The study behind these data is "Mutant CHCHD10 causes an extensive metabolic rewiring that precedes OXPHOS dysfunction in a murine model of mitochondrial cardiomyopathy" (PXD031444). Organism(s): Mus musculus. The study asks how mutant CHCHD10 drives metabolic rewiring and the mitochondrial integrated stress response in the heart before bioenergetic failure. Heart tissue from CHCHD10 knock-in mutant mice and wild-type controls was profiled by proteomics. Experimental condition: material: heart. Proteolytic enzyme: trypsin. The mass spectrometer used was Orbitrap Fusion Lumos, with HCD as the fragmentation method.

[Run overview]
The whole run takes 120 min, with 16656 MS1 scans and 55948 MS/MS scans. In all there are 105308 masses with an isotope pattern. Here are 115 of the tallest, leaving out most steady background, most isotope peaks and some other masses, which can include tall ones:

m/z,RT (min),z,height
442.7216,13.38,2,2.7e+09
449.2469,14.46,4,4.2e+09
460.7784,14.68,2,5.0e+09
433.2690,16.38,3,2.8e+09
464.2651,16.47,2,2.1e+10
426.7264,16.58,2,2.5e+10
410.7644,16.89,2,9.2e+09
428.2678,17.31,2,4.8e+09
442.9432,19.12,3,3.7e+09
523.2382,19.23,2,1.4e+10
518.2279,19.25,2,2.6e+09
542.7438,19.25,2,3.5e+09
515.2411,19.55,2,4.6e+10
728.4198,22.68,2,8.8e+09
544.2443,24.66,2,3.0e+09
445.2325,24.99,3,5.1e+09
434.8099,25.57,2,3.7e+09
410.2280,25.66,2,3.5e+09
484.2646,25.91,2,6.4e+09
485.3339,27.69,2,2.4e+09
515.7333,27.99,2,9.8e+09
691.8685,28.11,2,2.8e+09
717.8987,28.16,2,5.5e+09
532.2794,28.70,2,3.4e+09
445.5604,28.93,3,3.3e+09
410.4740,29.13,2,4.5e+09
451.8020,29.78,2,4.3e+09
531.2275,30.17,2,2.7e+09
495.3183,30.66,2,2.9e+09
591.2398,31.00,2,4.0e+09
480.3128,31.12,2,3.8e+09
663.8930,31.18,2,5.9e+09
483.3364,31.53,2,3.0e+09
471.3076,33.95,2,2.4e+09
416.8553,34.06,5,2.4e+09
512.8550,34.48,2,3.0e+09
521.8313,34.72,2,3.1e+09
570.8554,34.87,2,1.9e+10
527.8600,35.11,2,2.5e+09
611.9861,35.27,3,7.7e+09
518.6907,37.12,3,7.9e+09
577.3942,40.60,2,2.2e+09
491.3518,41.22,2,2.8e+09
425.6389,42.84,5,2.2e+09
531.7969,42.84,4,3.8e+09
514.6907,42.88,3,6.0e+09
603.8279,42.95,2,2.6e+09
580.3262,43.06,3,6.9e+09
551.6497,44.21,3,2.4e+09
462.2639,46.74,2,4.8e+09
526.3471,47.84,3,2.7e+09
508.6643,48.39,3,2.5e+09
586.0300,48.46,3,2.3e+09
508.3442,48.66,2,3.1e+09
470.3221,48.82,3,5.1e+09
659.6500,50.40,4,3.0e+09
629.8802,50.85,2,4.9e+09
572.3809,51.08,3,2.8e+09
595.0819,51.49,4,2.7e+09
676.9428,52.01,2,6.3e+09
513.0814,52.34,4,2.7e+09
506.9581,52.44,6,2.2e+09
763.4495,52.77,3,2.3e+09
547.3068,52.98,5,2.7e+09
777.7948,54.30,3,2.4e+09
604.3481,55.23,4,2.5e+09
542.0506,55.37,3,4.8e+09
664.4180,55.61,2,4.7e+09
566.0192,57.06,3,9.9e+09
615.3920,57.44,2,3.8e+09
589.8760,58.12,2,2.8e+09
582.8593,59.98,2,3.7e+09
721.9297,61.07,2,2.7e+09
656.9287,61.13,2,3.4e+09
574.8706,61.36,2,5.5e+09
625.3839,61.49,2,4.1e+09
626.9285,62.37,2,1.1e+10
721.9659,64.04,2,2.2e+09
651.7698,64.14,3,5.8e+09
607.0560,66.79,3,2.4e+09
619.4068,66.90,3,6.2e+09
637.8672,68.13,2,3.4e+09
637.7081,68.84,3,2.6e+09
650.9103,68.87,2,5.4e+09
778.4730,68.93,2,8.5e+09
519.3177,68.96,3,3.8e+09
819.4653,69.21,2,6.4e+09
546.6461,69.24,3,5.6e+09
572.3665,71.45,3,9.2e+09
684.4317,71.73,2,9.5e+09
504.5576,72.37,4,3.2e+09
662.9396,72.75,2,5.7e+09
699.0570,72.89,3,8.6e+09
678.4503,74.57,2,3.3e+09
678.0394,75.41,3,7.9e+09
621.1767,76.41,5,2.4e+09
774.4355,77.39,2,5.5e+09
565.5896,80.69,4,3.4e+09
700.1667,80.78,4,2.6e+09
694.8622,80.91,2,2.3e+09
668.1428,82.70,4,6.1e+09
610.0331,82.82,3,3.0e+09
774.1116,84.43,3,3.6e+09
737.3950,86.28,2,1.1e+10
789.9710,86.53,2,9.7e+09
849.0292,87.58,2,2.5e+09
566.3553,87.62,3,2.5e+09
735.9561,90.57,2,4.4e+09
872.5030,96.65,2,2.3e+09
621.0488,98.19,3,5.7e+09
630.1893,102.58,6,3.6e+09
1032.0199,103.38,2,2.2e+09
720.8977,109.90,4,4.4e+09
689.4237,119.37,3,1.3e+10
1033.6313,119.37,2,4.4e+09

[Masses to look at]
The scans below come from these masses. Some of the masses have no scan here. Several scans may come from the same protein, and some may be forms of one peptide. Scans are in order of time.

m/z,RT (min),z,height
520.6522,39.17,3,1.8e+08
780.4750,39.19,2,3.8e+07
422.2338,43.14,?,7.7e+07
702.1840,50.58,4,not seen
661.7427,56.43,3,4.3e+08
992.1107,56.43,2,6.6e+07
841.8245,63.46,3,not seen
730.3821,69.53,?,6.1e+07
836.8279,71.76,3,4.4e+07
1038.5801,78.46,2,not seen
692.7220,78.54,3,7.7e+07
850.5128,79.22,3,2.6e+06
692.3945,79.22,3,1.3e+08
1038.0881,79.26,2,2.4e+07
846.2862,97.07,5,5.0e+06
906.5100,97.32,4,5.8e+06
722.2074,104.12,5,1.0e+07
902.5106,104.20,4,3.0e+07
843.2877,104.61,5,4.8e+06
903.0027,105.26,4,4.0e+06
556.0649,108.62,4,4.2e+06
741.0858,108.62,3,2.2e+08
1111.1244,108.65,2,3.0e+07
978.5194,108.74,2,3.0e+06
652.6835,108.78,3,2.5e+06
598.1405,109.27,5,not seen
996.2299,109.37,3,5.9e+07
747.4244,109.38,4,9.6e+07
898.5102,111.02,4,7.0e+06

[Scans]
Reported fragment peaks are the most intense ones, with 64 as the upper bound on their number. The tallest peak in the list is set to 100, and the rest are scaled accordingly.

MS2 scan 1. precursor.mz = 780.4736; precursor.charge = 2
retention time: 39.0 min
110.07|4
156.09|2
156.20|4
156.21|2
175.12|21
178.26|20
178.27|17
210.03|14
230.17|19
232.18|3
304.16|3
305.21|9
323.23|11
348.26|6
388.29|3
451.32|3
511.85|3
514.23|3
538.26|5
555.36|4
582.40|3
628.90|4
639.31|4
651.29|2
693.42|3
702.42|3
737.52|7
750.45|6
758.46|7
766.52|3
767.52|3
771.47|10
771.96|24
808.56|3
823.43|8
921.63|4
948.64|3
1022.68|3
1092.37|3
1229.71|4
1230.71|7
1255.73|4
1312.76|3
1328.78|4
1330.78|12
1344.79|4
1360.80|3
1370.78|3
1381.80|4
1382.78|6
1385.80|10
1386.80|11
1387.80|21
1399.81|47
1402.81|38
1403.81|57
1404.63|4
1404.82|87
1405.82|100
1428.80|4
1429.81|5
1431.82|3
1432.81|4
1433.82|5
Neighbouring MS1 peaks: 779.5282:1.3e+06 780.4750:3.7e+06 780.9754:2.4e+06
Peptide call: [+304.2071]-K[+304.2071]ALTSFER (secure, 99%)
From: Trifunctional enzyme subunit alpha, mitochondrial (Hadha, Q8BMS1)
Fragment annotation: 771.96 = p-NH3 2+ | 175.12 = y1 | 771.47 = p-H2O 2+ | 305.21 = intact tag | 823.43 = y7 | 737.52 = b1 | 538.26 = y4 | 639.31 = y5 | 628.90 = b6 2+ | 921.63 = b3 | 555.36 = b5 2+ | 511.85 = b4 2+ | 693.42 = b7 2+ | 808.56 = b2 | 304.16 = y2 | 1022.68 = b4

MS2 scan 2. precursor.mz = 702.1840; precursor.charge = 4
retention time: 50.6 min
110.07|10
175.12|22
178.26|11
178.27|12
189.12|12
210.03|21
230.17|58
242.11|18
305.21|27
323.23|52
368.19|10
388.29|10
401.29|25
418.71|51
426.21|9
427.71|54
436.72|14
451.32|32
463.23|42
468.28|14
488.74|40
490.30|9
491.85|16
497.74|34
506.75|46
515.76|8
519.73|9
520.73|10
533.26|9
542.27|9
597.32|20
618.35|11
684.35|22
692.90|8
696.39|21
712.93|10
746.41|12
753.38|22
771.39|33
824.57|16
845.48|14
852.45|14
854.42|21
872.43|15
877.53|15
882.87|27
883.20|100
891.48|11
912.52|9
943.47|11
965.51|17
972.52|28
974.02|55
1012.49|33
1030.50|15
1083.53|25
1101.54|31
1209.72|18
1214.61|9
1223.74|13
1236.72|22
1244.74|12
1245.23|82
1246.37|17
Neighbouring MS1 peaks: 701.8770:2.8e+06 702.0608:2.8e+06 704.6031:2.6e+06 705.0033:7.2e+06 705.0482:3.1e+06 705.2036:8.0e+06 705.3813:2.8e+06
Peptide call: [+304.2071]-GQQQVFK[+304.2071]GLNDK[+304.2071]VK[+304.2071] (probable, 90%)
From: Trifunctional enzyme subunit alpha, mitochondrial (Hadha, Q8BMS1)
Fragment annotation: 451.32 = y1 | 305.21 = intact tag | 491.85 = y3 2+ | 845.48 = b5 | 746.41 = b4 | 618.35 = b3 | 712.93 = b7 2+ | 912.52 = b11 2+ | 490.30 = b2

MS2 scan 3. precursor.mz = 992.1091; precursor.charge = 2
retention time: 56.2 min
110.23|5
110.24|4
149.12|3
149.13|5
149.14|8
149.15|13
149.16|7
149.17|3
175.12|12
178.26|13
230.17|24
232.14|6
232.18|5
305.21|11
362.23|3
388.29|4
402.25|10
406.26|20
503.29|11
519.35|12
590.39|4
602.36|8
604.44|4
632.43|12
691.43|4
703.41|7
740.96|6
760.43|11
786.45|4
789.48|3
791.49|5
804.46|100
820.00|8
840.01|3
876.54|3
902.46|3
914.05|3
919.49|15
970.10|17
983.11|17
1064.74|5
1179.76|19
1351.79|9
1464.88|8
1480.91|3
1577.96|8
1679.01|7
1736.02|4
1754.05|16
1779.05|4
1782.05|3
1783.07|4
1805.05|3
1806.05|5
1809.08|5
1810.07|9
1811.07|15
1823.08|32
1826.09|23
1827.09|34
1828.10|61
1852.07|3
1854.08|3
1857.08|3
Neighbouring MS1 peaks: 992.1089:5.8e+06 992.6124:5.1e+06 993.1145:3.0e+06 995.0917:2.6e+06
Peptide call: [+304.2071]-TLLK[+304.2071]DTTVTGLGR (secure, 99%)
From: Trifunctional enzyme subunit alpha, mitochondrial (Hadha, Q8BMS1)
Fragment annotation: 804.46 = y8 | 406.26 = b1 | 1179.76 = b5 | 983.11 = p-H2O 2+ | 919.49 = y9 | 175.12 = y1 | 519.35 = b2 | 632.43 = b3 | 503.29 = y5 | 305.21 = intact tag | 402.25 = y4 | 1351.79 = y10 | 1577.96 = y12 | 820.00 = b10 2+ | 602.36 = y6 | 1464.88 = y11 | 703.41 = y7 | 740.96 = b8 2+ | 232.14 = y2 | 1064.74 = b4 | 791.49 = b9 2+ | 691.43 = b7 2+ | 786.45 = y8-H2O | 604.44 = a3 | 789.48 = y12 2+ | 876.54 = b11 2+ | 902.46 = y9-NH3 | 1480.91 = b8

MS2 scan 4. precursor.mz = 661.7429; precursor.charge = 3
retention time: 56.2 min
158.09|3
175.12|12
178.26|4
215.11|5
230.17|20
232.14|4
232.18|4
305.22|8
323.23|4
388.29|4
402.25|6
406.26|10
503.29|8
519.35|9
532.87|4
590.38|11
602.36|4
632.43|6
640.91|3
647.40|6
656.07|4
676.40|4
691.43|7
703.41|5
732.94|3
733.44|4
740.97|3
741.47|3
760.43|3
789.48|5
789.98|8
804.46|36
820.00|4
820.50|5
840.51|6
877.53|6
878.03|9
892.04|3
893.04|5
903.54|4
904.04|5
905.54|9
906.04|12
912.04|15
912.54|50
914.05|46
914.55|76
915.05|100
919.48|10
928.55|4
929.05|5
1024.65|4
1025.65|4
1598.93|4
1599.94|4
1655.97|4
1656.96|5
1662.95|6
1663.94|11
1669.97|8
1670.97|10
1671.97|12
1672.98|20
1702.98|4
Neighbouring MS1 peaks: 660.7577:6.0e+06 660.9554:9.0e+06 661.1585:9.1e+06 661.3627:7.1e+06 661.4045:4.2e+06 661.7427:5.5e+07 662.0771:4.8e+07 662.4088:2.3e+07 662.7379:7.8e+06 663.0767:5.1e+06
The same neutral mass as scan 3, in a different charge state and at about the same time. The peaks in common include scan 3's y2, y4, y5, y6, y7, y8, y9 and y12 2+.
Peptide call: [+304.2071]-TLLK[+304.2071]DTTVTGLGR (secure, 99%)
From: Trifunctional enzyme subunit alpha, mitochondrial (Hadha, Q8BMS1)
Fragment annotation: 804.46 = y8 | 175.12 = y1 | 590.38 = b5 2+ | 919.48 = y9 | 406.26 = b1 | 519.35 = b2 | 503.29 = y5 | 789.98 = y12 2+ iso1 | 305.22 = intact tag | 691.43 = b7 2+ | 632.43 = b3 | 402.25 = y4 | 789.48 = y12 2+ | 820.50 = b10 2+ iso1 | 215.11 = y2-NH3 | 703.41 = y7 | 656.07 = p-NH3 3+ | 602.36 = y6 | 733.44 = y11 2+ iso1 | 820.00 = b10 2+ | 232.14 = y2 | 532.87 = b4 2+ | 676.40 = y10 2+ | 741.47 = b8 2+ iso1 | 740.97 = b8 2+ | 640.91 = b6 2+ | 732.94 = y11 2+ | 158.09 = y1-NH3

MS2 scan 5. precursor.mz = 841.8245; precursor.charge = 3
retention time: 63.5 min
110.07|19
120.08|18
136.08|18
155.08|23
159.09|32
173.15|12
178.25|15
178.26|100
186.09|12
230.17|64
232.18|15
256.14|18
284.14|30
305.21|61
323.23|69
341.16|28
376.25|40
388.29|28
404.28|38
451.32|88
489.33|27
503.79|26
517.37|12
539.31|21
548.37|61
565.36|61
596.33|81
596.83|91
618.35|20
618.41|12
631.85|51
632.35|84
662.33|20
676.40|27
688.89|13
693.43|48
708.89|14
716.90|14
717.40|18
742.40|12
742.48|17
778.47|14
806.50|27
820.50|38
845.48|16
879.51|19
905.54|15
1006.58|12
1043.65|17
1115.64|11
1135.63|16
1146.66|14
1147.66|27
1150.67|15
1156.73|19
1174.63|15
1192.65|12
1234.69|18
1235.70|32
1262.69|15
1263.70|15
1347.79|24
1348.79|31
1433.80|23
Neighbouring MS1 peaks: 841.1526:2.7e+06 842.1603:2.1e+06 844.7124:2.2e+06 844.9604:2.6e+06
Peptide call: [+304.2071]-ALM[+15.9949]GLYNGQVLC[+57.0215]K[+304.2071]K[+304.2071] (probable, 90%)
From: Trifunctional enzyme subunit alpha, mitochondrial (Hadha, Q8BMS1)
Fragment annotation: 451.32 = y1 | 305.21 = intact tag | 376.25 = b1 | 820.50 = p-CH4SO 3+ | 489.33 = b2 | 618.35 = b3-H2O | 1156.73 = y4 | 136.08 = immonium Y | 1043.65 = y3 | 742.48 = b5-CH4SO | 905.54 = b6-CH4SO
Looks chimeric with: [+304.2071]-RQFAAQANAIGPWIQNK[+304.2071] (3+), giving 565.36 = y2 | 806.50 = y4 | 1006.58 = b6 | 1146.66 = y7 | 1262.69 = b9

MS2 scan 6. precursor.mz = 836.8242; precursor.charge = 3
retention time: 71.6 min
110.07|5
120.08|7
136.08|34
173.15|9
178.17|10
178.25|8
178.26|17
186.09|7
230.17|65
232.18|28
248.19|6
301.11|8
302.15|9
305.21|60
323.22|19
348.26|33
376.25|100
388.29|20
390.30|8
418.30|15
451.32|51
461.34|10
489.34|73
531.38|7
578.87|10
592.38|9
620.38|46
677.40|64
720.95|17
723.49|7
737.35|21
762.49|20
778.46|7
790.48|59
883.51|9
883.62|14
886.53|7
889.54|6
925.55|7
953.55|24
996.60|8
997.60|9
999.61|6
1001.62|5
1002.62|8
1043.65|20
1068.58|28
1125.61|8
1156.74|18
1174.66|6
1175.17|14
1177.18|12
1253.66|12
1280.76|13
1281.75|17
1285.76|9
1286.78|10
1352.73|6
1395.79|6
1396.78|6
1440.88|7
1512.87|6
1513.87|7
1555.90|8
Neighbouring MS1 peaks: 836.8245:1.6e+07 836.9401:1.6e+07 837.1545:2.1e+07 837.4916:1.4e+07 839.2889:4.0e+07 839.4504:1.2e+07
Compared with scan 5, the neutral mass is about 15.00 Da lighter. Shared peaks include scan 5's b1, b2, y1, y3 and y4.
Peptide call: [+304.2071]-ALMGLYN[+0.9840]GQVLC[+57.0215]K[+304.2071]K[+304.2071] (secure, 99%)
From: Trifunctional enzyme subunit alpha, mitochondrial (Hadha, Q8BMS1)
Fragment annotation: 376.25 = b1 | 489.34 = b2 | 677.40 = b4 | 305.21 = intact tag | 790.48 = b5 | 451.32 = y1 | 620.38 = b3 | 136.08 = immonium Y | 348.26 = a1 | 1068.58 = b7 | 953.55 = b6 | 1043.65 = y3 | 762.49 = a5 | 1156.74 = y4 | 720.95 = y7 2+ | 883.62 = y2 | 1253.66 = b9 | 578.87 = y4 2+ | 461.34 = a2 | 592.38 = a3 | 302.15 = int. LMG | 1125.61 = b8 | 301.11 = int. N[+0.9840]GQ | 1555.90 = y8 | 778.46 = y8 2+ | 925.55 = a6 | 1440.88 = y7 | 186.09 = int. GQ | 1352.73 = b10

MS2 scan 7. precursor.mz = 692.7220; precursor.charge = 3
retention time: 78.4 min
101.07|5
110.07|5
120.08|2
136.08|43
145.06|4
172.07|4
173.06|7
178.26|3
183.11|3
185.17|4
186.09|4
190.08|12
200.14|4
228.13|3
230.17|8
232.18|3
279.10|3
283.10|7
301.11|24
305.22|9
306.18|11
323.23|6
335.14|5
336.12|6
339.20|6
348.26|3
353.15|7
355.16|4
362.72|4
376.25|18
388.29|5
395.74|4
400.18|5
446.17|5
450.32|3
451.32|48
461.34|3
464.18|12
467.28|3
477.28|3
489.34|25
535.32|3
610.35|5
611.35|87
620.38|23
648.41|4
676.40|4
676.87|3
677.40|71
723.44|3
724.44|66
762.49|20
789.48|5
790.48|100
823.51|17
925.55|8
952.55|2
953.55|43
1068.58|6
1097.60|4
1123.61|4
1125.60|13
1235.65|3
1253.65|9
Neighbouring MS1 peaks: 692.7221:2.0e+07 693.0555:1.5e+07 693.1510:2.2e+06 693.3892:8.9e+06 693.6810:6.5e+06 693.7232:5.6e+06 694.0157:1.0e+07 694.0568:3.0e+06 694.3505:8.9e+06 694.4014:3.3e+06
Relative to scan 6, the neutral mass is about 432.31 Da lighter. Recurring here: scan 6's b3, b4, b5, b6, b7, b8, b9 and y1. Moved by the same mass, divided by the ion's charge: scan 6's y3 to 611.35 (y2 here), y4 to 724.44 (y3 here), y4 2+ to 362.72 (y3 2+ here), y8 to 1123.61 (y7 here).
Peptide call: [+304.2071]-ALMGLYN[+0.9840]GQVLC[+57.0215]K[+304.2071] (secure, 99%)
From: Trifunctional enzyme subunit alpha, mitochondrial (Hadha, Q8BMS1)
Fragment annotation: 790.48 = b5 | 611.35 = y2 | 677.40 = b4 | 724.44 = y3 | 451.32 = y1 | 953.55 = b6 | 136.08 = immonium Y | 489.34 = b2 | 301.11 = int. N[+0.9840]GQ | 620.38 = b3 | 762.49 = a5 | 376.25 = b1 | 823.51 = y4 | 1125.60 = b8 | 464.18 = int. YN[+0.9840]GQ | 306.18 = y2 2+ | 305.22 = intact tag | 1253.65 = b9 | 925.55 = a6 | 173.06 = int. N[+0.9840]G | 1068.58 = b7 | 336.12 = int. YN[+0.9840]G | 400.18 = int. N[+0.9840]GQV | 101.07 = immonium Q | 186.09 = int. GQ | 362.72 = y3 2+ | 1123.61 = y7 | 1097.60 = a8 | 145.06 = int. N[+0.9840]G-CO | 200.14 = int. QV-CO | 348.26 = a1 | 279.10 = int. YN[+0.9840] | 461.34 = a2 | 1235.65 = b9-H2O | 228.13 = int. QV

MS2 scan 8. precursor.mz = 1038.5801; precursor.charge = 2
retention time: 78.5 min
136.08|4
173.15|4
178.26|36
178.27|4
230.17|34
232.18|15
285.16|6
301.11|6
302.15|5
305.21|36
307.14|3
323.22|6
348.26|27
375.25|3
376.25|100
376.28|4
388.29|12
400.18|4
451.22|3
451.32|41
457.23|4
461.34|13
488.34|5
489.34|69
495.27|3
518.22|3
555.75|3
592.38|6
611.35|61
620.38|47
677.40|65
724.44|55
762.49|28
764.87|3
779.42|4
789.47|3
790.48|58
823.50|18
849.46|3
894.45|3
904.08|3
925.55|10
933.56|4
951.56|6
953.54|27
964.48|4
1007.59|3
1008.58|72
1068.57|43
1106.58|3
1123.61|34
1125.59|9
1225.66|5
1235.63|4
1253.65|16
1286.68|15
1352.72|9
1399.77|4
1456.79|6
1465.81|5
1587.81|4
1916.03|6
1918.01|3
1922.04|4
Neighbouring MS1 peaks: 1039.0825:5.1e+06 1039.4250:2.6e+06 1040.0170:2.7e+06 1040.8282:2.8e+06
Same neutral mass as scan 7, in a different charge state and at about the same time. The peaks in common include that scan's b7, b8, b9, y1, y2, y3, y4 and y7.
Peptide call: [+304.2071]-ALMGLYN[+0.9840]GQVLC[+57.0215]K[+304.2071] (secure, 99%)
From: Trifunctional enzyme subunit alpha, mitochondrial (Hadha, Q8BMS1)
Fragment annotation: 376.25 = b1 | 1008.58 = y6 | 489.34 = b2 | 677.40 = b4 | 611.35 = y2 | 790.48 = b5 | 724.44 = y3 | 620.38 = b3 | 1068.57 = b7 | 451.32 = y1 | 305.21 = intact tag | 1123.61 = y7 | 762.49 = a5 | 348.26 = a1 | 953.54 = b6 | 823.50 = y4 | 1253.65 = b9 | 1286.68 = y8 | 461.34 = a2 | 925.55 = a6 | 1352.72 = b10 | 1125.59 = b8 | 592.38 = a3 | 1456.79 = y10 | 301.11 = int. N[+0.9840]GQ | 951.56 = y5 | 285.16 = int. GQV | 1465.81 = b11 | 1225.66 = a9 | 302.15 = int. LMG | 400.18 = int. N[+0.9840]GQV | 1235.63 = b9-H2O | 1587.81 = y11 | 136.08 = immonium Y | 1106.58 = y7-NH3

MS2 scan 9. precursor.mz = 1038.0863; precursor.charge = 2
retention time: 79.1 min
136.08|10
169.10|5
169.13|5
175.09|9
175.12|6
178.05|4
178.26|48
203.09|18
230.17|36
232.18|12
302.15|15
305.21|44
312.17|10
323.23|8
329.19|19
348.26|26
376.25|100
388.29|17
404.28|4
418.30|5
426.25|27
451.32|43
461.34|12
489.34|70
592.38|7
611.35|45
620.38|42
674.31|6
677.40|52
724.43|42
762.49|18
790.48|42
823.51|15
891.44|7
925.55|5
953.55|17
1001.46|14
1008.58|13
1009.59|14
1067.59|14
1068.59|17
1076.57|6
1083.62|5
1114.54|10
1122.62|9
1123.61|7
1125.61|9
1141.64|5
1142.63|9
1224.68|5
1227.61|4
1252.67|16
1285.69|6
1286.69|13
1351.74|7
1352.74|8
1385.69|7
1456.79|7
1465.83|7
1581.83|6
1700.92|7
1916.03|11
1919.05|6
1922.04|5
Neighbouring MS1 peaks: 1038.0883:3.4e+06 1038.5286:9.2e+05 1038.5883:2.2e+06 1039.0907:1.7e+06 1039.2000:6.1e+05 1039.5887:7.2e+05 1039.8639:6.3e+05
Relative to scan 7, this peptide measures about 0.99 Da lighter. Shared peaks include scan 7's b3, b4, b5, b6, y1, y2, y3 and y4. Moved by the same mass: scan 7's b7 to 1067.59, b9 to 1252.67, y7 to 1122.62.
Peptide call: [+304.2071]-ALMGLYNGQVLC[+57.0215]K[+304.2071] (secure, 99%)
From: Trifunctional enzyme subunit alpha, mitochondrial (Hadha, Q8BMS1)
Fragment annotation: 376.25 = b1 | 489.34 = b2 | 677.40 = b4 | 611.35 = y2 | 305.21 = intact tag | 451.32 = y1 | 790.48 = b5 | 724.43 = y3 | 620.38 = b3 | 348.26 = a1 | 762.49 = a5 | 953.55 = b6 | 1068.59 = b7 iso1 | 1252.67 = b9 | 302.15 = int. LMG | 823.51 = y4 | 1009.59 = y6 iso1 | 1067.59 = b7 | 1008.58 = y6 | 461.34 = a2 | 136.08 = immonium Y | 1122.62 = y7 | 1352.74 = b10 iso1 | 592.38 = a3 | 1351.74 = b10 | 1285.69 = y8 | 1224.68 = a9 | 925.55 = a6

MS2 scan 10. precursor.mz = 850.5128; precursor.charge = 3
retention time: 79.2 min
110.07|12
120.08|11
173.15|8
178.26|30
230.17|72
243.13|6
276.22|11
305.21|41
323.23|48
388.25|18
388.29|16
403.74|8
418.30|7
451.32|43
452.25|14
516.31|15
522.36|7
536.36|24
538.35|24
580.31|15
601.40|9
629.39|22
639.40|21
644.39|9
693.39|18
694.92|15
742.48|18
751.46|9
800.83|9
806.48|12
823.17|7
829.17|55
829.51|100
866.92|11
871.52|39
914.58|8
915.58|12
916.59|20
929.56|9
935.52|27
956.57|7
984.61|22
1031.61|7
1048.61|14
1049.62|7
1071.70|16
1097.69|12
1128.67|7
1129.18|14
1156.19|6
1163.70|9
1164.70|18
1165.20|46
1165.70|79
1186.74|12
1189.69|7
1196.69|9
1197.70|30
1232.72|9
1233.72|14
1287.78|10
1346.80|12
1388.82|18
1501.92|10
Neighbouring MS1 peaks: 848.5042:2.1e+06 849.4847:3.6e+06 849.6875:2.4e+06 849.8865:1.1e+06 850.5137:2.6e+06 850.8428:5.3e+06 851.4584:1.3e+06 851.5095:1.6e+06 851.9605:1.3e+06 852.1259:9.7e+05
Peptide call: [+304.2071]-M[+15.9949]QLLEIITTDK[+304.2071]TSK[+304.2071] (probable, 90%)
From: Trifunctional enzyme subunit alpha, mitochondrial (Hadha, Q8BMS1)
Fragment annotation: 829.51 = p-CH4SO 3+ iso1 | 829.17 = p-CH4SO 3+ | 451.32 = y1 | 305.21 = intact tag | 871.52 = b5-CH4SO | 935.52 = b5 | 538.35 = y2 | 536.36 = y4 2+ | 629.39 = b3-CH4SO | 984.61 = b6-CH4SO | 639.40 = y3 | 1388.82 = y7 | 742.48 = b4-CH4SO | 693.39 = b3 | 1071.70 = y4 | 694.92 = y7 2+ | 516.31 = b2-CH4SO | 580.31 = b2 | 452.25 = b1 | 1048.61 = b6 | 1097.69 = b7-CH4SO | 1186.74 = y5 | 806.48 = b4 | 1287.78 = y6 | 1501.92 = y8 | 751.46 = y8 2+ | 644.39 = y6 2+

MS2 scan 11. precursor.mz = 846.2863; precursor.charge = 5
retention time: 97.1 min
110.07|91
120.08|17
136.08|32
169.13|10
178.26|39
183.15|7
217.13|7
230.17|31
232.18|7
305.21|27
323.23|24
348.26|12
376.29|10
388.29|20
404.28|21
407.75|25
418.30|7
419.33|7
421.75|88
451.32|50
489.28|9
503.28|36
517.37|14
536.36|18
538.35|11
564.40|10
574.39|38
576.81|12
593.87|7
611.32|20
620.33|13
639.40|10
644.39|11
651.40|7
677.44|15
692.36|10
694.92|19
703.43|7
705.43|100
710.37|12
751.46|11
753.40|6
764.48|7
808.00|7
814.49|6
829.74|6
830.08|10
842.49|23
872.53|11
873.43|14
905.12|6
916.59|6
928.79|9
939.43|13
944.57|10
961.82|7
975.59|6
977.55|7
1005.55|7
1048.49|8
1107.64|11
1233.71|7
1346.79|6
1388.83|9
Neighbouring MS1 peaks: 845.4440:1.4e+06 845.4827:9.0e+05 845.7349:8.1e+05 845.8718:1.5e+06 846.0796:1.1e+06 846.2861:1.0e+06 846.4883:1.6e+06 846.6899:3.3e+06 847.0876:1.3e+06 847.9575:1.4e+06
Relative to scan 10, the neutral mass is about 1677.88 Da heavier. The peaks in common include scan 10's y1, y2, y3, y4 2+, y6 2+, y7, y7 2+ and y8 2+.
Peptide call: [+304.2071]-VIGMHYFSPVDK[+304.2071]M[+15.9949]QLLEIITTDK[+304.2071]TSK[+304.2071] (secure, 99%)
From: Trifunctional enzyme subunit alpha, mitochondrial (Hadha, Q8BMS1)
Fragment annotation: 705.43 = b4 | 110.07 = immonium H | 421.75 = b5 2+ | 451.32 = y1 | 574.39 = b3 | 503.28 = b6 2+ | 136.08 = immonium Y | 305.21 = intact tag | 842.49 = b5 | 404.28 = b1 | 611.32 = b8-H2O 2+ | 694.92 = y7 2+ | 536.36 = y4 2+ | 120.08 = immonium F | 677.44 = a4 | 517.37 = b2 | 620.33 = b8 2+ | 576.81 = b7 2+ | 538.35 = y2 | 872.53 = y10 2+ | 644.39 = y6 2+ | 751.46 = y8 2+ | 639.40 = y3 | 376.29 = a1 | 1388.83 = y7 | 977.55 = a6 | 1005.55 = b6 | 808.00 = y9 2+ | 593.87 = y5 2+ | 814.49 = a5 | 753.40 = b14 3+

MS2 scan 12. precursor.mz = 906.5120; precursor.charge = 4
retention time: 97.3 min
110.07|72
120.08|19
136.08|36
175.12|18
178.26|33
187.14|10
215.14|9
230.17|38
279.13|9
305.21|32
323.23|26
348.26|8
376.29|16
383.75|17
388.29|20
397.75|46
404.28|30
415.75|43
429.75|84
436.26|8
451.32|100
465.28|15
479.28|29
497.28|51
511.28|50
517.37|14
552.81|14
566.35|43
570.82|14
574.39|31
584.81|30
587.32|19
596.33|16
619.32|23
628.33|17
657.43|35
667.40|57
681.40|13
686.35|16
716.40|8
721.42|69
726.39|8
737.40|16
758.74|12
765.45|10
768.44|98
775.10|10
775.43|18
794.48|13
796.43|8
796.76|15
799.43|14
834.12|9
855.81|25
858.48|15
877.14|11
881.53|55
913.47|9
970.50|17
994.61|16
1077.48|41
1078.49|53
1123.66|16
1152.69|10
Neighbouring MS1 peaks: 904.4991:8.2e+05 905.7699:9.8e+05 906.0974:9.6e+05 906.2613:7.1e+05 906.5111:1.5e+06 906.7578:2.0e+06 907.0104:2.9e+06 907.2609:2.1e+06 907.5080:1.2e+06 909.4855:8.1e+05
Relative to scan 11, this peptide measures about 604.38 Da lighter. Shared peaks include that scan's b1, b2, b3 and y1.
Peptide call: [+304.2071]-VIGM[+15.9949]HYFSPVDK[+304.2071]M[+15.9949]QLLEIITTDK[+304.2071] (secure, 99%)
From: Trifunctional enzyme subunit alpha, mitochondrial (Hadha, Q8BMS1)
Fragment annotation: 451.32 = y1 | 768.44 = y4 | 429.75 = b5 2+ | 110.07 = immonium H | 721.42 = b4 | 667.40 = y3 | 881.53 = y5 | 511.28 = b6 2+ | 566.35 = y2 | 136.08 = immonium Y | 657.43 = b4-CH4SO | 305.21 = intact tag | 574.39 = b3 | 404.28 = b1 | 584.81 = b7 2+ | 619.32 = b8-H2O 2+ | 120.08 = immonium F | 628.33 = b8 2+ | 376.29 = a1 | 1123.66 = y7 | 994.61 = y6 | 858.48 = b5 | 796.76 = b15 3+ iso1 | 517.37 = b2 | 794.48 = b5-CH4SO | 758.74 = b14 3+ | 877.14 = b17 3+ | 187.14 = int. IT-CO | 834.12 = b16 3+ | 215.14 = int. IT | 796.43 = b15 3+ | 726.39 = b10 2+

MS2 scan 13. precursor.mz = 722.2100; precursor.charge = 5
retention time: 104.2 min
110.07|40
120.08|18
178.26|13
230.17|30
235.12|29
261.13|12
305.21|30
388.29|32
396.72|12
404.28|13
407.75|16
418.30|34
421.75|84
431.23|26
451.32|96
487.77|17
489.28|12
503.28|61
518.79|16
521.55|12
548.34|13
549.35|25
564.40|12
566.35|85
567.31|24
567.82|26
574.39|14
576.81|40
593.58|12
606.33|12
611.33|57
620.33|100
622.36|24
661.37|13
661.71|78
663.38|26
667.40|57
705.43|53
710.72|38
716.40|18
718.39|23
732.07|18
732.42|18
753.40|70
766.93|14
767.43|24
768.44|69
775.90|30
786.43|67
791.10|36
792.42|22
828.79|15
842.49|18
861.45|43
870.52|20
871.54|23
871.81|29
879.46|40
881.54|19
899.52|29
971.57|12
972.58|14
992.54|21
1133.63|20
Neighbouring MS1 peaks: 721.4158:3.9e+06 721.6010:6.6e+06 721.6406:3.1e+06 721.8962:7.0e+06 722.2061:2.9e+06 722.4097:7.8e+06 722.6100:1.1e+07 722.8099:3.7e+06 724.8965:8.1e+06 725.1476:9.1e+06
Against scan 12, this peptide measures about 16.01 Da lighter. Recurring here: that scan's b1, b3, y1, y2, y3, y4 and y5. Moved by the same mass, divided by the ion's charge: scan 12's b4 to 705.43, b5 to 842.49, b5 2+ to 421.75, b6 2+ to 503.28, b7 2+ to 576.81.
Peptide call: [+304.2071]-VIGMHYFSPVDK[+304.2071]M[+15.9949]QLLEIITTDK[+304.2071] (secure, 99%)
From: Trifunctional enzyme subunit alpha, mitochondrial (Hadha, Q8BMS1)
Fragment annotation: 620.33 = b8 2+ | 451.32 = y1 | 566.35 = y2 | 421.75 = b5 2+ | 661.71 = b12 3+ | 753.40 = b14 3+ | 768.44 = y4 | 503.28 = b6 2+ | 611.33 = b8-H2O 2+ | 667.40 = y3 | 705.43 = b4 | 110.07 = immonium H | 576.81 = b7 2+ | 710.72 = b13 3+ | 791.10 = b15 3+ | 775.90 = b11 2+ | 305.21 = intact tag | 871.81 = b17 3+ | 431.23 = int. FSPV | 718.39 = b10 2+ | 881.54 = y5 | 842.49 = b5 | 120.08 = immonium F | 828.79 = b16 3+ | 574.39 = b3 | 548.34 = y2-H2O | 404.28 = b1
Looks chimeric with: [+304.2071]-LMNESLM[+15.9949]LVTALNPHIGYDK[+304.2071] (4+), giving 663.38 = b3 | 786.43 = y4 | 792.42 = b4 | 879.46 = b5 | 899.52 = y5 | 992.54 = b6 | 1133.63 = y7

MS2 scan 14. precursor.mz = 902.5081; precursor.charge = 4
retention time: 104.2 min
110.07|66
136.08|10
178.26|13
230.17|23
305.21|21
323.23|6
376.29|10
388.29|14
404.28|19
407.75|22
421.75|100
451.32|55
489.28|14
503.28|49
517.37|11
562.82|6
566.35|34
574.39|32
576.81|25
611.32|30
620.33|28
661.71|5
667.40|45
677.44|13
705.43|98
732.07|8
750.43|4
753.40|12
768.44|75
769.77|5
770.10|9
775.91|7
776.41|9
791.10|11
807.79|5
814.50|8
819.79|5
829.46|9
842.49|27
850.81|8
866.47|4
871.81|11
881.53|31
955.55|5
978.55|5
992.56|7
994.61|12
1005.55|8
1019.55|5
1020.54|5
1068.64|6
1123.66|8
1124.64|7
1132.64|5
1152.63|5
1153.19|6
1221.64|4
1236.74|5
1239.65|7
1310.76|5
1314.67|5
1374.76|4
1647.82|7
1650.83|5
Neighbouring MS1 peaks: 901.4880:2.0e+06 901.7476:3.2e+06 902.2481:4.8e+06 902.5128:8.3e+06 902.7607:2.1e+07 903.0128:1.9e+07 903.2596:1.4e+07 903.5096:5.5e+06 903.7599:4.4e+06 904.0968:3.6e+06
Same neutral mass as scan 13, at another charge and at about the same time. The peaks in common include that scan's b14 3+, b15 3+, b17 3+, y1, y2, y3, y4 and y5.
Peptide call: [+304.2071]-VIGMHYFSPVDK[+304.2071]M[+15.9949]QLLEIITTDK[+304.2071] (secure, 99%)
From: Trifunctional enzyme subunit alpha, mitochondrial (Hadha, Q8BMS1)
Fragment annotation: 421.75 = b5 2+ | 705.43 = b4 | 768.44 = y4 | 110.07 = immonium H | 451.32 = y1 | 503.28 = b6 2+ | 667.40 = y3 | 566.35 = y2 | 574.39 = b3 | 881.53 = y5 | 611.32 = b8-H2O 2+ | 620.33 = b8 2+ | 842.49 = b5 | 576.81 = b7 2+ | 305.21 = intact tag | 404.28 = b1 | 677.44 = a4 | 753.40 = b14 3+ | 994.61 = y6 | 871.81 = b17 3+ | 791.10 = b15 3+ | 517.37 = b2 | 136.08 = immonium Y | 376.29 = a1 | 776.41 = b11 2+ iso1 | 1123.66 = y7 | 814.50 = a5 | 1005.55 = b6 | 1239.65 = b8 | 775.91 = b11 2+ | 1152.63 = b7 | 661.71 = b12 3+ | 1236.74 = y8 | 1019.55 = int. PVDK[+304.2071]M[+15.9949]Q | 750.43 = y4-H2O | 1221.64 = b8-H2O | 1374.76 = y18-NH3 2+

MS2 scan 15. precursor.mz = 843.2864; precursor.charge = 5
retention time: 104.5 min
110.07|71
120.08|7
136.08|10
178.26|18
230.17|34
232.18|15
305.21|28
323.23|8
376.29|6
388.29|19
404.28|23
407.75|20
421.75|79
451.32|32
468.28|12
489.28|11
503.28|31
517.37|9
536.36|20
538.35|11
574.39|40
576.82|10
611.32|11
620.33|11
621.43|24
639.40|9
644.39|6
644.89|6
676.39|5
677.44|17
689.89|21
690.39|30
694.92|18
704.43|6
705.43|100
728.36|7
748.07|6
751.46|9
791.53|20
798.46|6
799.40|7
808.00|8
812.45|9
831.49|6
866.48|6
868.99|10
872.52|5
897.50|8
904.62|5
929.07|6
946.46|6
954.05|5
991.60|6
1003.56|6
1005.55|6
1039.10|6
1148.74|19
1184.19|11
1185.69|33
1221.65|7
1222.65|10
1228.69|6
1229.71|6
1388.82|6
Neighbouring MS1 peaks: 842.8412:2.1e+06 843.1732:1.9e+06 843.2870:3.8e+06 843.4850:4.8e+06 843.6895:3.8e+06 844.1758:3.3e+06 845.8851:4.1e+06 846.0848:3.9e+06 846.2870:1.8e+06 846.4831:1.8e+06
Peptide call: [+304.2071]-VIGMHYFSPVDK[+304.2071]MQLLEIITTDK[+304.2071]TSK[+304.2071] at M+1 (probable, 95%)
From: Trifunctional enzyme subunit alpha, mitochondrial (Hadha, Q8BMS1)
Fragment annotation: 705.43 = b4 | 421.75 = b5 2+ | 110.07 = immonium H | 574.39 = b3 | 451.32 = y1 | 503.28 = b6 2+ | 305.21 = intact tag | 404.28 = b1 | 536.36 = y4 2+ | 694.92 = y7 2+ | 677.44 = a4 | 611.32 = b8-H2O 2+ | 620.33 = b8 2+ | 538.35 = y2 | 136.08 = immonium Y | 1222.65 = b8-H2O iso1 | 576.82 = b7 2+ | 517.37 = b2 | 639.40 = y3 | 751.46 = y8 2+ | 808.00 = y9 2+ | 1221.65 = b8-H2O | 120.08 = immonium F | 748.07 = b14 3+ | 644.89 = y6 2+ iso1 | 376.29 = a1 | 929.07 = y11 2+ | 644.39 = y6 2+ | 866.48 = b17 3+ | 1388.82 = y7 | 1003.56 = int. PVDK[+304.2071]MQ | 991.60 = y18 3+ | 1005.55 = b6 | 872.52 = y10 2+

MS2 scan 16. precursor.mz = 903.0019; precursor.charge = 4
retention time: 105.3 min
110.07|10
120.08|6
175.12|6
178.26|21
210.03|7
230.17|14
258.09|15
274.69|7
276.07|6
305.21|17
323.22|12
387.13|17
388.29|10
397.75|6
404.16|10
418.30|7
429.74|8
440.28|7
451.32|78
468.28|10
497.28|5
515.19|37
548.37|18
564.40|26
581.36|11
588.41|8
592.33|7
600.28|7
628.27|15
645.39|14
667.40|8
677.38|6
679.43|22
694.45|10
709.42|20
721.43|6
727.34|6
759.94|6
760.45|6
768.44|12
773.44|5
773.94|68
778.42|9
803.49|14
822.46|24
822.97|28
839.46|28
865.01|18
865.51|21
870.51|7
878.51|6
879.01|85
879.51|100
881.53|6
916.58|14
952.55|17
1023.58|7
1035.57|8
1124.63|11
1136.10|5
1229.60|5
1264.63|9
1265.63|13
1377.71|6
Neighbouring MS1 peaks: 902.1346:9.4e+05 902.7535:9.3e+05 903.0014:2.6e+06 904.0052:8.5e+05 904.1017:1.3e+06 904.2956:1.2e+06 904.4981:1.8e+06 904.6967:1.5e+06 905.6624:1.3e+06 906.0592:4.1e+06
Peptide call: [+304.2071]-VIGM[+15.9949]HYFSPVDK[+304.2071]MQ[+0.9840]LLEIITTDK[+304.2071] at M+1 (uncertain, 40%); else [+304.2071]-VIGM[+15.9949]HYFSPVDK[+304.2071]MQLLEIITTDK[+304.2071] at M+2 (outside chance, 30%)
From: Trifunctional enzyme subunit alpha, mitochondrial (Hadha, Q8BMS1), if the peptide is right
Fragment annotation (best match): 451.32 = y1 | 305.21 = intact tag | 768.44 = y4 | 110.07 = immonium H | 429.74 = b5 2+ | 667.40 = y3 | 120.08 = immonium F | 721.43 = b4 | 881.53 = y5

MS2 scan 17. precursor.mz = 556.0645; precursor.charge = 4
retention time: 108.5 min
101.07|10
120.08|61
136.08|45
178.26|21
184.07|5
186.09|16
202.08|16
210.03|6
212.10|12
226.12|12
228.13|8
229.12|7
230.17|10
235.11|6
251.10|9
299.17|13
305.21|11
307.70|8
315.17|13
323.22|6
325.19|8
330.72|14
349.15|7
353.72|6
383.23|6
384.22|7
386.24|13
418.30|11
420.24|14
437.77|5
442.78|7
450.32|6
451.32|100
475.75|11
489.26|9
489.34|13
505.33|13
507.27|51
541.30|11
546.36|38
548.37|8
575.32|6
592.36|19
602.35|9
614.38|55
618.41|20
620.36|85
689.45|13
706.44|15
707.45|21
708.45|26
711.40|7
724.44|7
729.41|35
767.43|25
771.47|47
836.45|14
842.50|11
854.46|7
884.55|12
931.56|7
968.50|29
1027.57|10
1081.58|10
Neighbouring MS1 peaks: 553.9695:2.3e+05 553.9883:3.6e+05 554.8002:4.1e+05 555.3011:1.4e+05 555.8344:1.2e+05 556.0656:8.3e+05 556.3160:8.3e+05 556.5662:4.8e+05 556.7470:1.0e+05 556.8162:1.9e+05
Peptide call: [+304.2071]-DSIFSNLIGQLDYK[+304.2071] (secure, 99%)
From: Trifunctional enzyme subunit alpha, mitochondrial (Hadha, Q8BMS1)
Fragment annotation: 451.32 = y1 | 620.36 = b3 | 120.08 = immonium F | 614.38 = y2 | 507.27 = b2 | 136.08 = immonium Y | 729.41 = y3 | 968.50 = b6 | 767.43 = b4 | 592.36 = a3 | 202.08 = int. SN | 186.09 = int. GQ | 420.24 = b1 | 836.45 = b5-H2O | 315.17 = int. SNL | 299.17 = int. IGQ | 842.50 = y4 | 305.21 = intact tag | 1081.58 = b7 | 1027.57 = y6 | 101.07 = immonium Q | 602.35 = b3-H2O | 489.26 = b2-H2O | 307.70 = y2 2+ | 228.13 = int. NL | 229.12 = int. LD | 711.40 = y3-H2O | 854.46 = b5 | 349.15 = int. FSN | 235.11 = int. FS | 184.07 = int. SN-H2O

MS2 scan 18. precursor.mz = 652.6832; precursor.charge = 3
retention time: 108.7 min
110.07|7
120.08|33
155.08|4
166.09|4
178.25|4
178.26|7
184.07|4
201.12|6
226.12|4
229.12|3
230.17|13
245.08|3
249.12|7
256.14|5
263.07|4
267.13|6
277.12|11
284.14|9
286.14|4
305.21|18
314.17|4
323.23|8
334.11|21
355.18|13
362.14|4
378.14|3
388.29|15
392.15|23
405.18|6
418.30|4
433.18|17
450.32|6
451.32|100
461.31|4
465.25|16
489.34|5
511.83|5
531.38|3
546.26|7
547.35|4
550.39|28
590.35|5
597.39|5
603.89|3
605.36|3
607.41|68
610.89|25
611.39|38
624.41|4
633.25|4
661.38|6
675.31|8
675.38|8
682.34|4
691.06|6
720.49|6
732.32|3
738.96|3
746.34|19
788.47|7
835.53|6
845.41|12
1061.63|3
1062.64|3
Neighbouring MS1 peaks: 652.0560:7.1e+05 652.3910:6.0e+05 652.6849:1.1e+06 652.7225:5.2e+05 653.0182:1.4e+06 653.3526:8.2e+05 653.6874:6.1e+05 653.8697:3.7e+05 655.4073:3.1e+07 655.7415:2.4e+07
Peptide call: ADM[+15.9949]VIEAVFEDLGVK[+304.2071] (secure, 99%)
From: Trifunctional enzyme subunit alpha, mitochondrial (Hadha, Q8BMS1)
Fragment annotation: 451.32 = y1 | 607.41 = y3 | 120.08 = immonium F | 550.39 = y2 | 392.15 = int. FED | 334.11 = b3 | 746.34 = b7 | 305.21 = intact tag | 433.18 = b4 | 845.41 = b8 | 277.12 = int. FE | 675.31 = b6 | 249.12 = int. FE-CO | 546.26 = b5 | 835.53 = y5 | 405.18 = a4 | 720.49 = y4 | 201.12 = int. DL-CO | 362.14 = int. DM[+15.9949]V | 286.14 = int. DLG | 314.17 = int. IEA | 263.07 = int. DM[+15.9949] | 682.34 = b7-CH4SO | 229.12 = int. DL | 245.08 = int. ED

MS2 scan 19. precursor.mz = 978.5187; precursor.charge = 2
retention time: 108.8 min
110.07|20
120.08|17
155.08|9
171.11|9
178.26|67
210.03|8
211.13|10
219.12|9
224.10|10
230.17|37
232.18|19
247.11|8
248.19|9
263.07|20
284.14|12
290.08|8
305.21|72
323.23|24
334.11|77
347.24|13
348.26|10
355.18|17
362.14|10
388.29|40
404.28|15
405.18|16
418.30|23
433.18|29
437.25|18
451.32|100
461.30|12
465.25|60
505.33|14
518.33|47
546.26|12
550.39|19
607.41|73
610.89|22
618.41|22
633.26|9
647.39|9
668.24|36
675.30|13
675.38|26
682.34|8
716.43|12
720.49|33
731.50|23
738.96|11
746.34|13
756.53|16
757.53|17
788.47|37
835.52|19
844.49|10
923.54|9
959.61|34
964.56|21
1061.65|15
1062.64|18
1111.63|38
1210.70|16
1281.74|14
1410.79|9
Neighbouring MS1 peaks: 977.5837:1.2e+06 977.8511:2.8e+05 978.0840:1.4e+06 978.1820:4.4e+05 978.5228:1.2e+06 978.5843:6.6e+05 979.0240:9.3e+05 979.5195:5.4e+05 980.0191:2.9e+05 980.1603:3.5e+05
The same neutral mass as scan 18, at another charge and at about the same time. The peaks in common include that scan's b5, b6, b7, y1, y2, y3, y4 and y5.
Peptide call: ADM[+15.9949]VIEAVFEDLGVK[+304.2071] (secure, 99%)
From: Trifunctional enzyme subunit alpha, mitochondrial (Hadha, Q8BMS1)
Fragment annotation: 451.32 = y1 | 334.11 = b3 | 607.41 = y3 | 305.21 = intact tag | 1111.63 = y7 | 720.49 = y4 | 433.18 = b4 | 964.56 = y6 | 550.39 = y2 | 835.52 = y5 | 120.08 = immonium F | 1210.70 = y8 | 405.18 = a4 | 1281.74 = y9 | 675.30 = b6 | 746.34 = b7 | 546.26 = b5 | 362.14 = int. DM[+15.9949]V | 1410.79 = y10 | 682.34 = b7-CH4SO

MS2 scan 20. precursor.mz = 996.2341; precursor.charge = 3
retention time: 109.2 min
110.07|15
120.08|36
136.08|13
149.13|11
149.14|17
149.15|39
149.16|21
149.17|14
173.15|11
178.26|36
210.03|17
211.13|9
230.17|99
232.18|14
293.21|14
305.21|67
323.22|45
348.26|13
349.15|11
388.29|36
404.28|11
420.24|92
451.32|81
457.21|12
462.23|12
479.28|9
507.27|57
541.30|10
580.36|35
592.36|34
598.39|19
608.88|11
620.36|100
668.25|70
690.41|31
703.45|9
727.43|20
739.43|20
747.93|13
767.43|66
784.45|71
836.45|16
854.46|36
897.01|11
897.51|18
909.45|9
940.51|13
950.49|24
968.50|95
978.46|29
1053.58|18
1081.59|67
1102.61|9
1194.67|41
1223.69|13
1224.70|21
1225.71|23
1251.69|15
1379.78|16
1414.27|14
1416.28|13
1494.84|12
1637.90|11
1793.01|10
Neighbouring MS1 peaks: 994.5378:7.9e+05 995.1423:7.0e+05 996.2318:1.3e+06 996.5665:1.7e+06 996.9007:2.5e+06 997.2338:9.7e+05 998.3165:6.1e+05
Against scan 17, this peptide measures about 765.45 Da heavier. Shared peaks include that scan's b1, b2, b3, b4, b5, b6, b7 and y1. Moved by the same mass, divided by the ion's charge: that scan's y2 2+ to 690.41 (y6 2+ here), y3 to 1494.84 (y7 here), y6 to 1793.01 (y10 here).
Peptide call: [+304.2071]-DSIFSNLIGQLDYK[+304.2071]GFEK[+304.2071] (secure, 99%)
From: Trifunctional enzyme subunit alpha, mitochondrial (Hadha, Q8BMS1)
Fragment annotation: 620.36 = b3 | 968.50 = b6 | 420.24 = b1 | 451.32 = y1 | 784.45 = y4 | 1081.59 = b7 | 305.21 = intact tag | 767.43 = b4 | 507.27 = b2 | 1194.67 = b8 | 120.08 = immonium F | 854.46 = b5 | 580.36 = y2 | 592.36 = a3 | 690.41 = y6 2+ | 950.49 = b6-H2O | 727.43 = y3 | 739.43 = a4 | 1053.58 = a7 | 897.51 = y10 2+ iso1 | 836.45 = b5-H2O | 1251.69 = b9 | 747.93 = y7 2+ | 940.51 = a6 | 136.08 = immonium Y | 1223.69 = a9 | 1494.84 = y7 | 462.23 = int. IFSN | 897.01 = y10 2+ | 608.88 = y5 2+ | 349.15 = int. FSN | 1793.01 = y10 | 479.28 = a2

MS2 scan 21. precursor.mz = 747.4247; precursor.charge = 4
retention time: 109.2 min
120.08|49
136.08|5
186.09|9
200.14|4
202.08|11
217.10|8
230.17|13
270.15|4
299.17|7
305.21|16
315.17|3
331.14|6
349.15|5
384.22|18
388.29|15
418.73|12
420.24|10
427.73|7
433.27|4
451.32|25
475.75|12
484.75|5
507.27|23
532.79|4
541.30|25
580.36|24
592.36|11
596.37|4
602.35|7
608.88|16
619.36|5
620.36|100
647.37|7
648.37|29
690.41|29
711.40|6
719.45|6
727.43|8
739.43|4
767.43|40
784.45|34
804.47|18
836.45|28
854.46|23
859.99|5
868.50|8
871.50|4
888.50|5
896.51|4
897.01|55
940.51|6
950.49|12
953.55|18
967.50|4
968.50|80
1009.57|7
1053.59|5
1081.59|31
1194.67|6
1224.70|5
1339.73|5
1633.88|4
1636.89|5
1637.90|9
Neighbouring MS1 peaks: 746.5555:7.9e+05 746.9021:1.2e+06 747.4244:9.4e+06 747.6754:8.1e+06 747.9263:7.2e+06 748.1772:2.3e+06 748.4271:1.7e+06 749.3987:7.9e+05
The same neutral mass as scan 20, in a different charge state and at about the same time. Shared peaks include scan 20's b8, y1, y2, y3, y4, y5 2+, y6 2+ and y10 2+.
Peptide call: [+304.2071]-DSIFSNLIGQLDYK[+304.2071]GFEK[+304.2071] (secure, 99%)
From: Trifunctional enzyme subunit alpha, mitochondrial (Hadha, Q8BMS1)
Fragment annotation: 620.36 = b3 | 968.50 = b6 | 897.01 = y10 2+ | 120.08 = immonium F | 767.43 = b4 | 784.45 = y4 | 1081.59 = b7 | 690.41 = y6 2+ | 836.45 = b5-H2O | 451.32 = y1 | 580.36 = y2 | 507.27 = b2 | 854.46 = b5 | 953.55 = y11 2+ | 804.47 = y8 2+ | 384.22 = y4-NH3 2+ | 305.21 = intact tag | 608.88 = y5 2+ | 950.49 = b6-H2O | 592.36 = a3 | 202.08 = int. SN | 420.24 = b1 | 186.09 = int. GQ | 868.50 = y9 2+ | 727.43 = y3 | 602.35 = b3-H2O | 299.17 = int. IGQ | 711.40 = int. DYK[+304.2071] | 1194.67 = b8 | 940.51 = a6 | 331.14 = int. FSN-H2O | 349.15 = int. FSN | 1053.59 = a7 | 888.50 = y10-NH3 2+ | 859.99 = y9-NH3 2+ | 136.08 = immonium Y | 739.43 = a4 | 596.37 = int. YK[+304.2071] | 315.17 = int. SNL

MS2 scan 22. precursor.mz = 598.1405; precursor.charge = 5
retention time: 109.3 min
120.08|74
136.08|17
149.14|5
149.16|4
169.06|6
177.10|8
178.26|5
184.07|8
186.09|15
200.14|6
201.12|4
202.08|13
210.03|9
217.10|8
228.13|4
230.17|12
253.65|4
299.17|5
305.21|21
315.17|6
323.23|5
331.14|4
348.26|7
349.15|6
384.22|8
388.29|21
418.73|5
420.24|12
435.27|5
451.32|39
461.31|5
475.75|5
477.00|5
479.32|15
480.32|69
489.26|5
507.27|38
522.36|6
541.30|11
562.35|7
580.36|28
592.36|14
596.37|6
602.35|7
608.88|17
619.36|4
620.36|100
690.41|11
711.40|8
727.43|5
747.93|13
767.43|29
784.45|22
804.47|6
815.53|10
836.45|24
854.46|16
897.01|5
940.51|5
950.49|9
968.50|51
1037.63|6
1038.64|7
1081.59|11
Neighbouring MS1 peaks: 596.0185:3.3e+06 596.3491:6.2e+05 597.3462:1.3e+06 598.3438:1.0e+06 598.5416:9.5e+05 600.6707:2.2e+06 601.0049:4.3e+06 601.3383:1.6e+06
Same neutral mass as scan 21, in a different charge state and at about the same time. Recurring here: that scan's y1, y2, y3, y4, y5 2+, y6 2+, y8 2+ and y10 2+.
Peptide call: [+304.2071]-DSIFSNLIGQLDYK[+304.2071]GFEK[+304.2071] (secure, 99%)
From: Trifunctional enzyme subunit alpha, mitochondrial (Hadha, Q8BMS1)
Fragment annotation: 620.36 = b3 | 120.08 = immonium F | 968.50 = b6 | 451.32 = y1 | 507.27 = b2 | 767.43 = b4 | 580.36 = y2 | 836.45 = b5-H2O | 784.45 = y4 | 305.21 = intact tag | 608.88 = y5 2+ | 136.08 = immonium Y | 854.46 = b5 | 186.09 = int. GQ | 592.36 = a3 | 747.93 = y7 2+ | 202.08 = int. SN | 420.24 = b1 | 1081.59 = b7 | 690.41 = y6 2+ | 950.49 = b6-H2O | 384.22 = y4-NH3 2+ | 184.07 = int. SN-H2O | 711.40 = int. DYK[+304.2071] | 602.35 = b3-H2O | 562.35 = y2-H2O | 804.47 = y8 2+ | 349.15 = int. FSN | 200.14 = int. NL-CO | 596.37 = int. YK[+304.2071] | 315.17 = int. SNL | 897.01 = y10 2+ | 940.51 = a6 | 727.43 = y3 | 489.26 = b2-H2O | 299.17 = int. IGQ | 331.14 = int. FSN-H2O | 228.13 = int. NL | 201.12 = int. SI

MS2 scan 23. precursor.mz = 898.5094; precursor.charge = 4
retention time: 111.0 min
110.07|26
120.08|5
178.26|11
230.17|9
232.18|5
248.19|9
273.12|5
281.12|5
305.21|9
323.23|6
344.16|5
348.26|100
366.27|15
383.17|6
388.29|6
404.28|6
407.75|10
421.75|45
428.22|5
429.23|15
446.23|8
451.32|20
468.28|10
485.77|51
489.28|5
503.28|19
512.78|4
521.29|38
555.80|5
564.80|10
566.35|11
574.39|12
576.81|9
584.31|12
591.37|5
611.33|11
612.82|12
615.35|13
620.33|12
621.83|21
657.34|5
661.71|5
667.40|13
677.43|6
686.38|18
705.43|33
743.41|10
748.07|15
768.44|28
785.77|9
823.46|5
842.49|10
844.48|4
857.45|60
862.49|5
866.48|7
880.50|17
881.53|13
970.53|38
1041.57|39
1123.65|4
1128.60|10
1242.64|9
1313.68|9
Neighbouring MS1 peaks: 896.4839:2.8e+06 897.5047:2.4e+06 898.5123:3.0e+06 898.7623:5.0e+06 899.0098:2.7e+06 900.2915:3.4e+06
Compared with scan 14, this peptide measures about 15.99 Da lighter. The peaks in common include that scan's b8 2+, b12 3+, y1, y2, y3, y4, y5 and y7. Moved by the same mass, divided by the ion's charge: that scan's b14 3+ to 748.07, b15 3+ to 785.77, b17 3+ to 866.48.
Peptide call: [+304.2071]-VIGMHYFSPVDK[+304.2071]MQLLEIITTDK[+304.2071] (secure, 99%)
From: Trifunctional enzyme subunit alpha, mitochondrial (Hadha, Q8BMS1)
Fragment annotation: 421.75 = b5 2+ | 705.43 = b4 | 768.44 = y4 | 110.07 = immonium H | 451.32 = y1 | 503.28 = b6 2+ | 748.07 = b14 3+ | 667.40 = y3 | 881.53 = y5 | 620.33 = b8 2+ | 574.39 = b3 | 566.35 = y2 | 611.33 = b8-H2O 2+ | 842.49 = b5 | 576.81 = b7 2+ | 785.77 = b15 3+ | 305.21 = intact tag | 866.48 = b17 3+ | 677.43 = a4 | 404.28 = b1 | 120.08 = immonium F | 823.46 = b16 3+ | 661.71 = b12 3+ | 1123.65 = y7

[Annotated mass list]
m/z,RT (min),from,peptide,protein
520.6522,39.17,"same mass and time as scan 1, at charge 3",[+304.2071]-K[+304.2071]ALTSFER,Hadha
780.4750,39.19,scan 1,[+304.2071]-K[+304.2071]ALTSFER,Hadha
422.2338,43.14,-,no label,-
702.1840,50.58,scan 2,[+304.2071]-GQQQVFK[+304.2071]GLNDK[+304.2071]VK[+304.2071],Hadha
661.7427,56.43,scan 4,[+304.2071]-TLLK[+304.2071]DTTVTGLGR,Hadha
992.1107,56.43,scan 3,[+304.2071]-TLLK[+304.2071]DTTVTGLGR,Hadha
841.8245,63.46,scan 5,[+304.2071]-ALM[+15.9949]GLYNGQVLC[+57.0215]K[+304.2071]K[+304.2071],Hadha
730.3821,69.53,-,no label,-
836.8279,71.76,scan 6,[+304.2071]-ALMGLYN[+0.9840]GQVLC[+57.0215]K[+304.2071]K[+304.2071],Hadha
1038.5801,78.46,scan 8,[+304.2071]-ALMGLYN[+0.9840]GQVLC[+57.0215]K[+304.2071],Hadha
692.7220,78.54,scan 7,[+304.2071]-ALMGLYN[+0.9840]GQVLC[+57.0215]K[+304.2071],Hadha
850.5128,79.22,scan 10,[+304.2071]-M[+15.9949]QLLEIITTDK[+304.2071]TSK[+304.2071],Hadha
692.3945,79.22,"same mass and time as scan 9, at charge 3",[+304.2071]-ALMGLYNGQVLC[+57.0215]K[+304.2071],Hadha
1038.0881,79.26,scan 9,[+304.2071]-ALMGLYNGQVLC[+57.0215]K[+304.2071],Hadha
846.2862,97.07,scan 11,[+304.2071]-VIGMHYFSPVDK[+304.2071]M[+15.9949]QLLEIITTDK[+304.2071]TSK[+304.2071],Hadha
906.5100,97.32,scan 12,[+304.2071]-VIGM[+15.9949]HYFSPVDK[+304.2071]M[+15.9949]QLLEIITTDK[+304.2071],Hadha
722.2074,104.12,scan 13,[+304.2071]-VIGMHYFSPVDK[+304.2071]M[+15.9949]QLLEIITTDK[+304.2071],Hadha
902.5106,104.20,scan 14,[+304.2071]-VIGMHYFSPVDK[+304.2071]M[+15.9949]QLLEIITTDK[+304.2071],Hadha
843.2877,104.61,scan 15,[+304.2071]-VIGMHYFSPVDK[+304.2071]MQLLEIITTDK[+304.2071]TSK[+304.2071] at M+1,Hadha
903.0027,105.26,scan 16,[+304.2071]-VIGM[+15.9949]HYFSPVDK[+304.2071]MQ[+0.9840]LLEIITTDK[+304.2071] at M+1 (only a guess),"Hadha, if the peptide is right"
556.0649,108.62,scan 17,[+304.2071]-DSIFSNLIGQLDYK[+304.2071],Hadha
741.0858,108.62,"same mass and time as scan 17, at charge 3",[+304.2071]-DSIFSNLIGQLDYK[+304.2071],Hadha
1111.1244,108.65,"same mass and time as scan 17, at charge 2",[+304.2071]-DSIFSNLIGQLDYK[+304.2071],Hadha
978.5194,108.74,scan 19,ADM[+15.9949]VIEAVFEDLGVK[+304.2071],Hadha
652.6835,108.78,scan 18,ADM[+15.9949]VIEAVFEDLGVK[+304.2071],Hadha
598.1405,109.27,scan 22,[+304.2071]-DSIFSNLIGQLDYK[+304.2071]GFEK[+304.2071],Hadha
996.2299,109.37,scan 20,[+304.2071]-DSIFSNLIGQLDYK[+304.2071]GFEK[+304.2071],Hadha
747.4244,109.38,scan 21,[+304.2071]-DSIFSNLIGQLDYK[+304.2071]GFEK[+304.2071],Hadha
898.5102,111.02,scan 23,[+304.2071]-VIGMHYFSPVDK[+304.2071]MQLLEIITTDK[+304.2071],Hadha

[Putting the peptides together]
- Scans 1, 2, 3, 4, 5, 6, 7, 8, 9, 10, 11, 12, 13, 14, 15, 17, 18, 19, 20, 21, 22 and 23: 11 peptides of Trifunctional enzyme subunit alpha, mitochondrial (Hadha, Q8BMS1). These scans cover residues 338-351, 387-413, 415-455 and 494-519 of its 763 residues. Scan 16 may belong here too.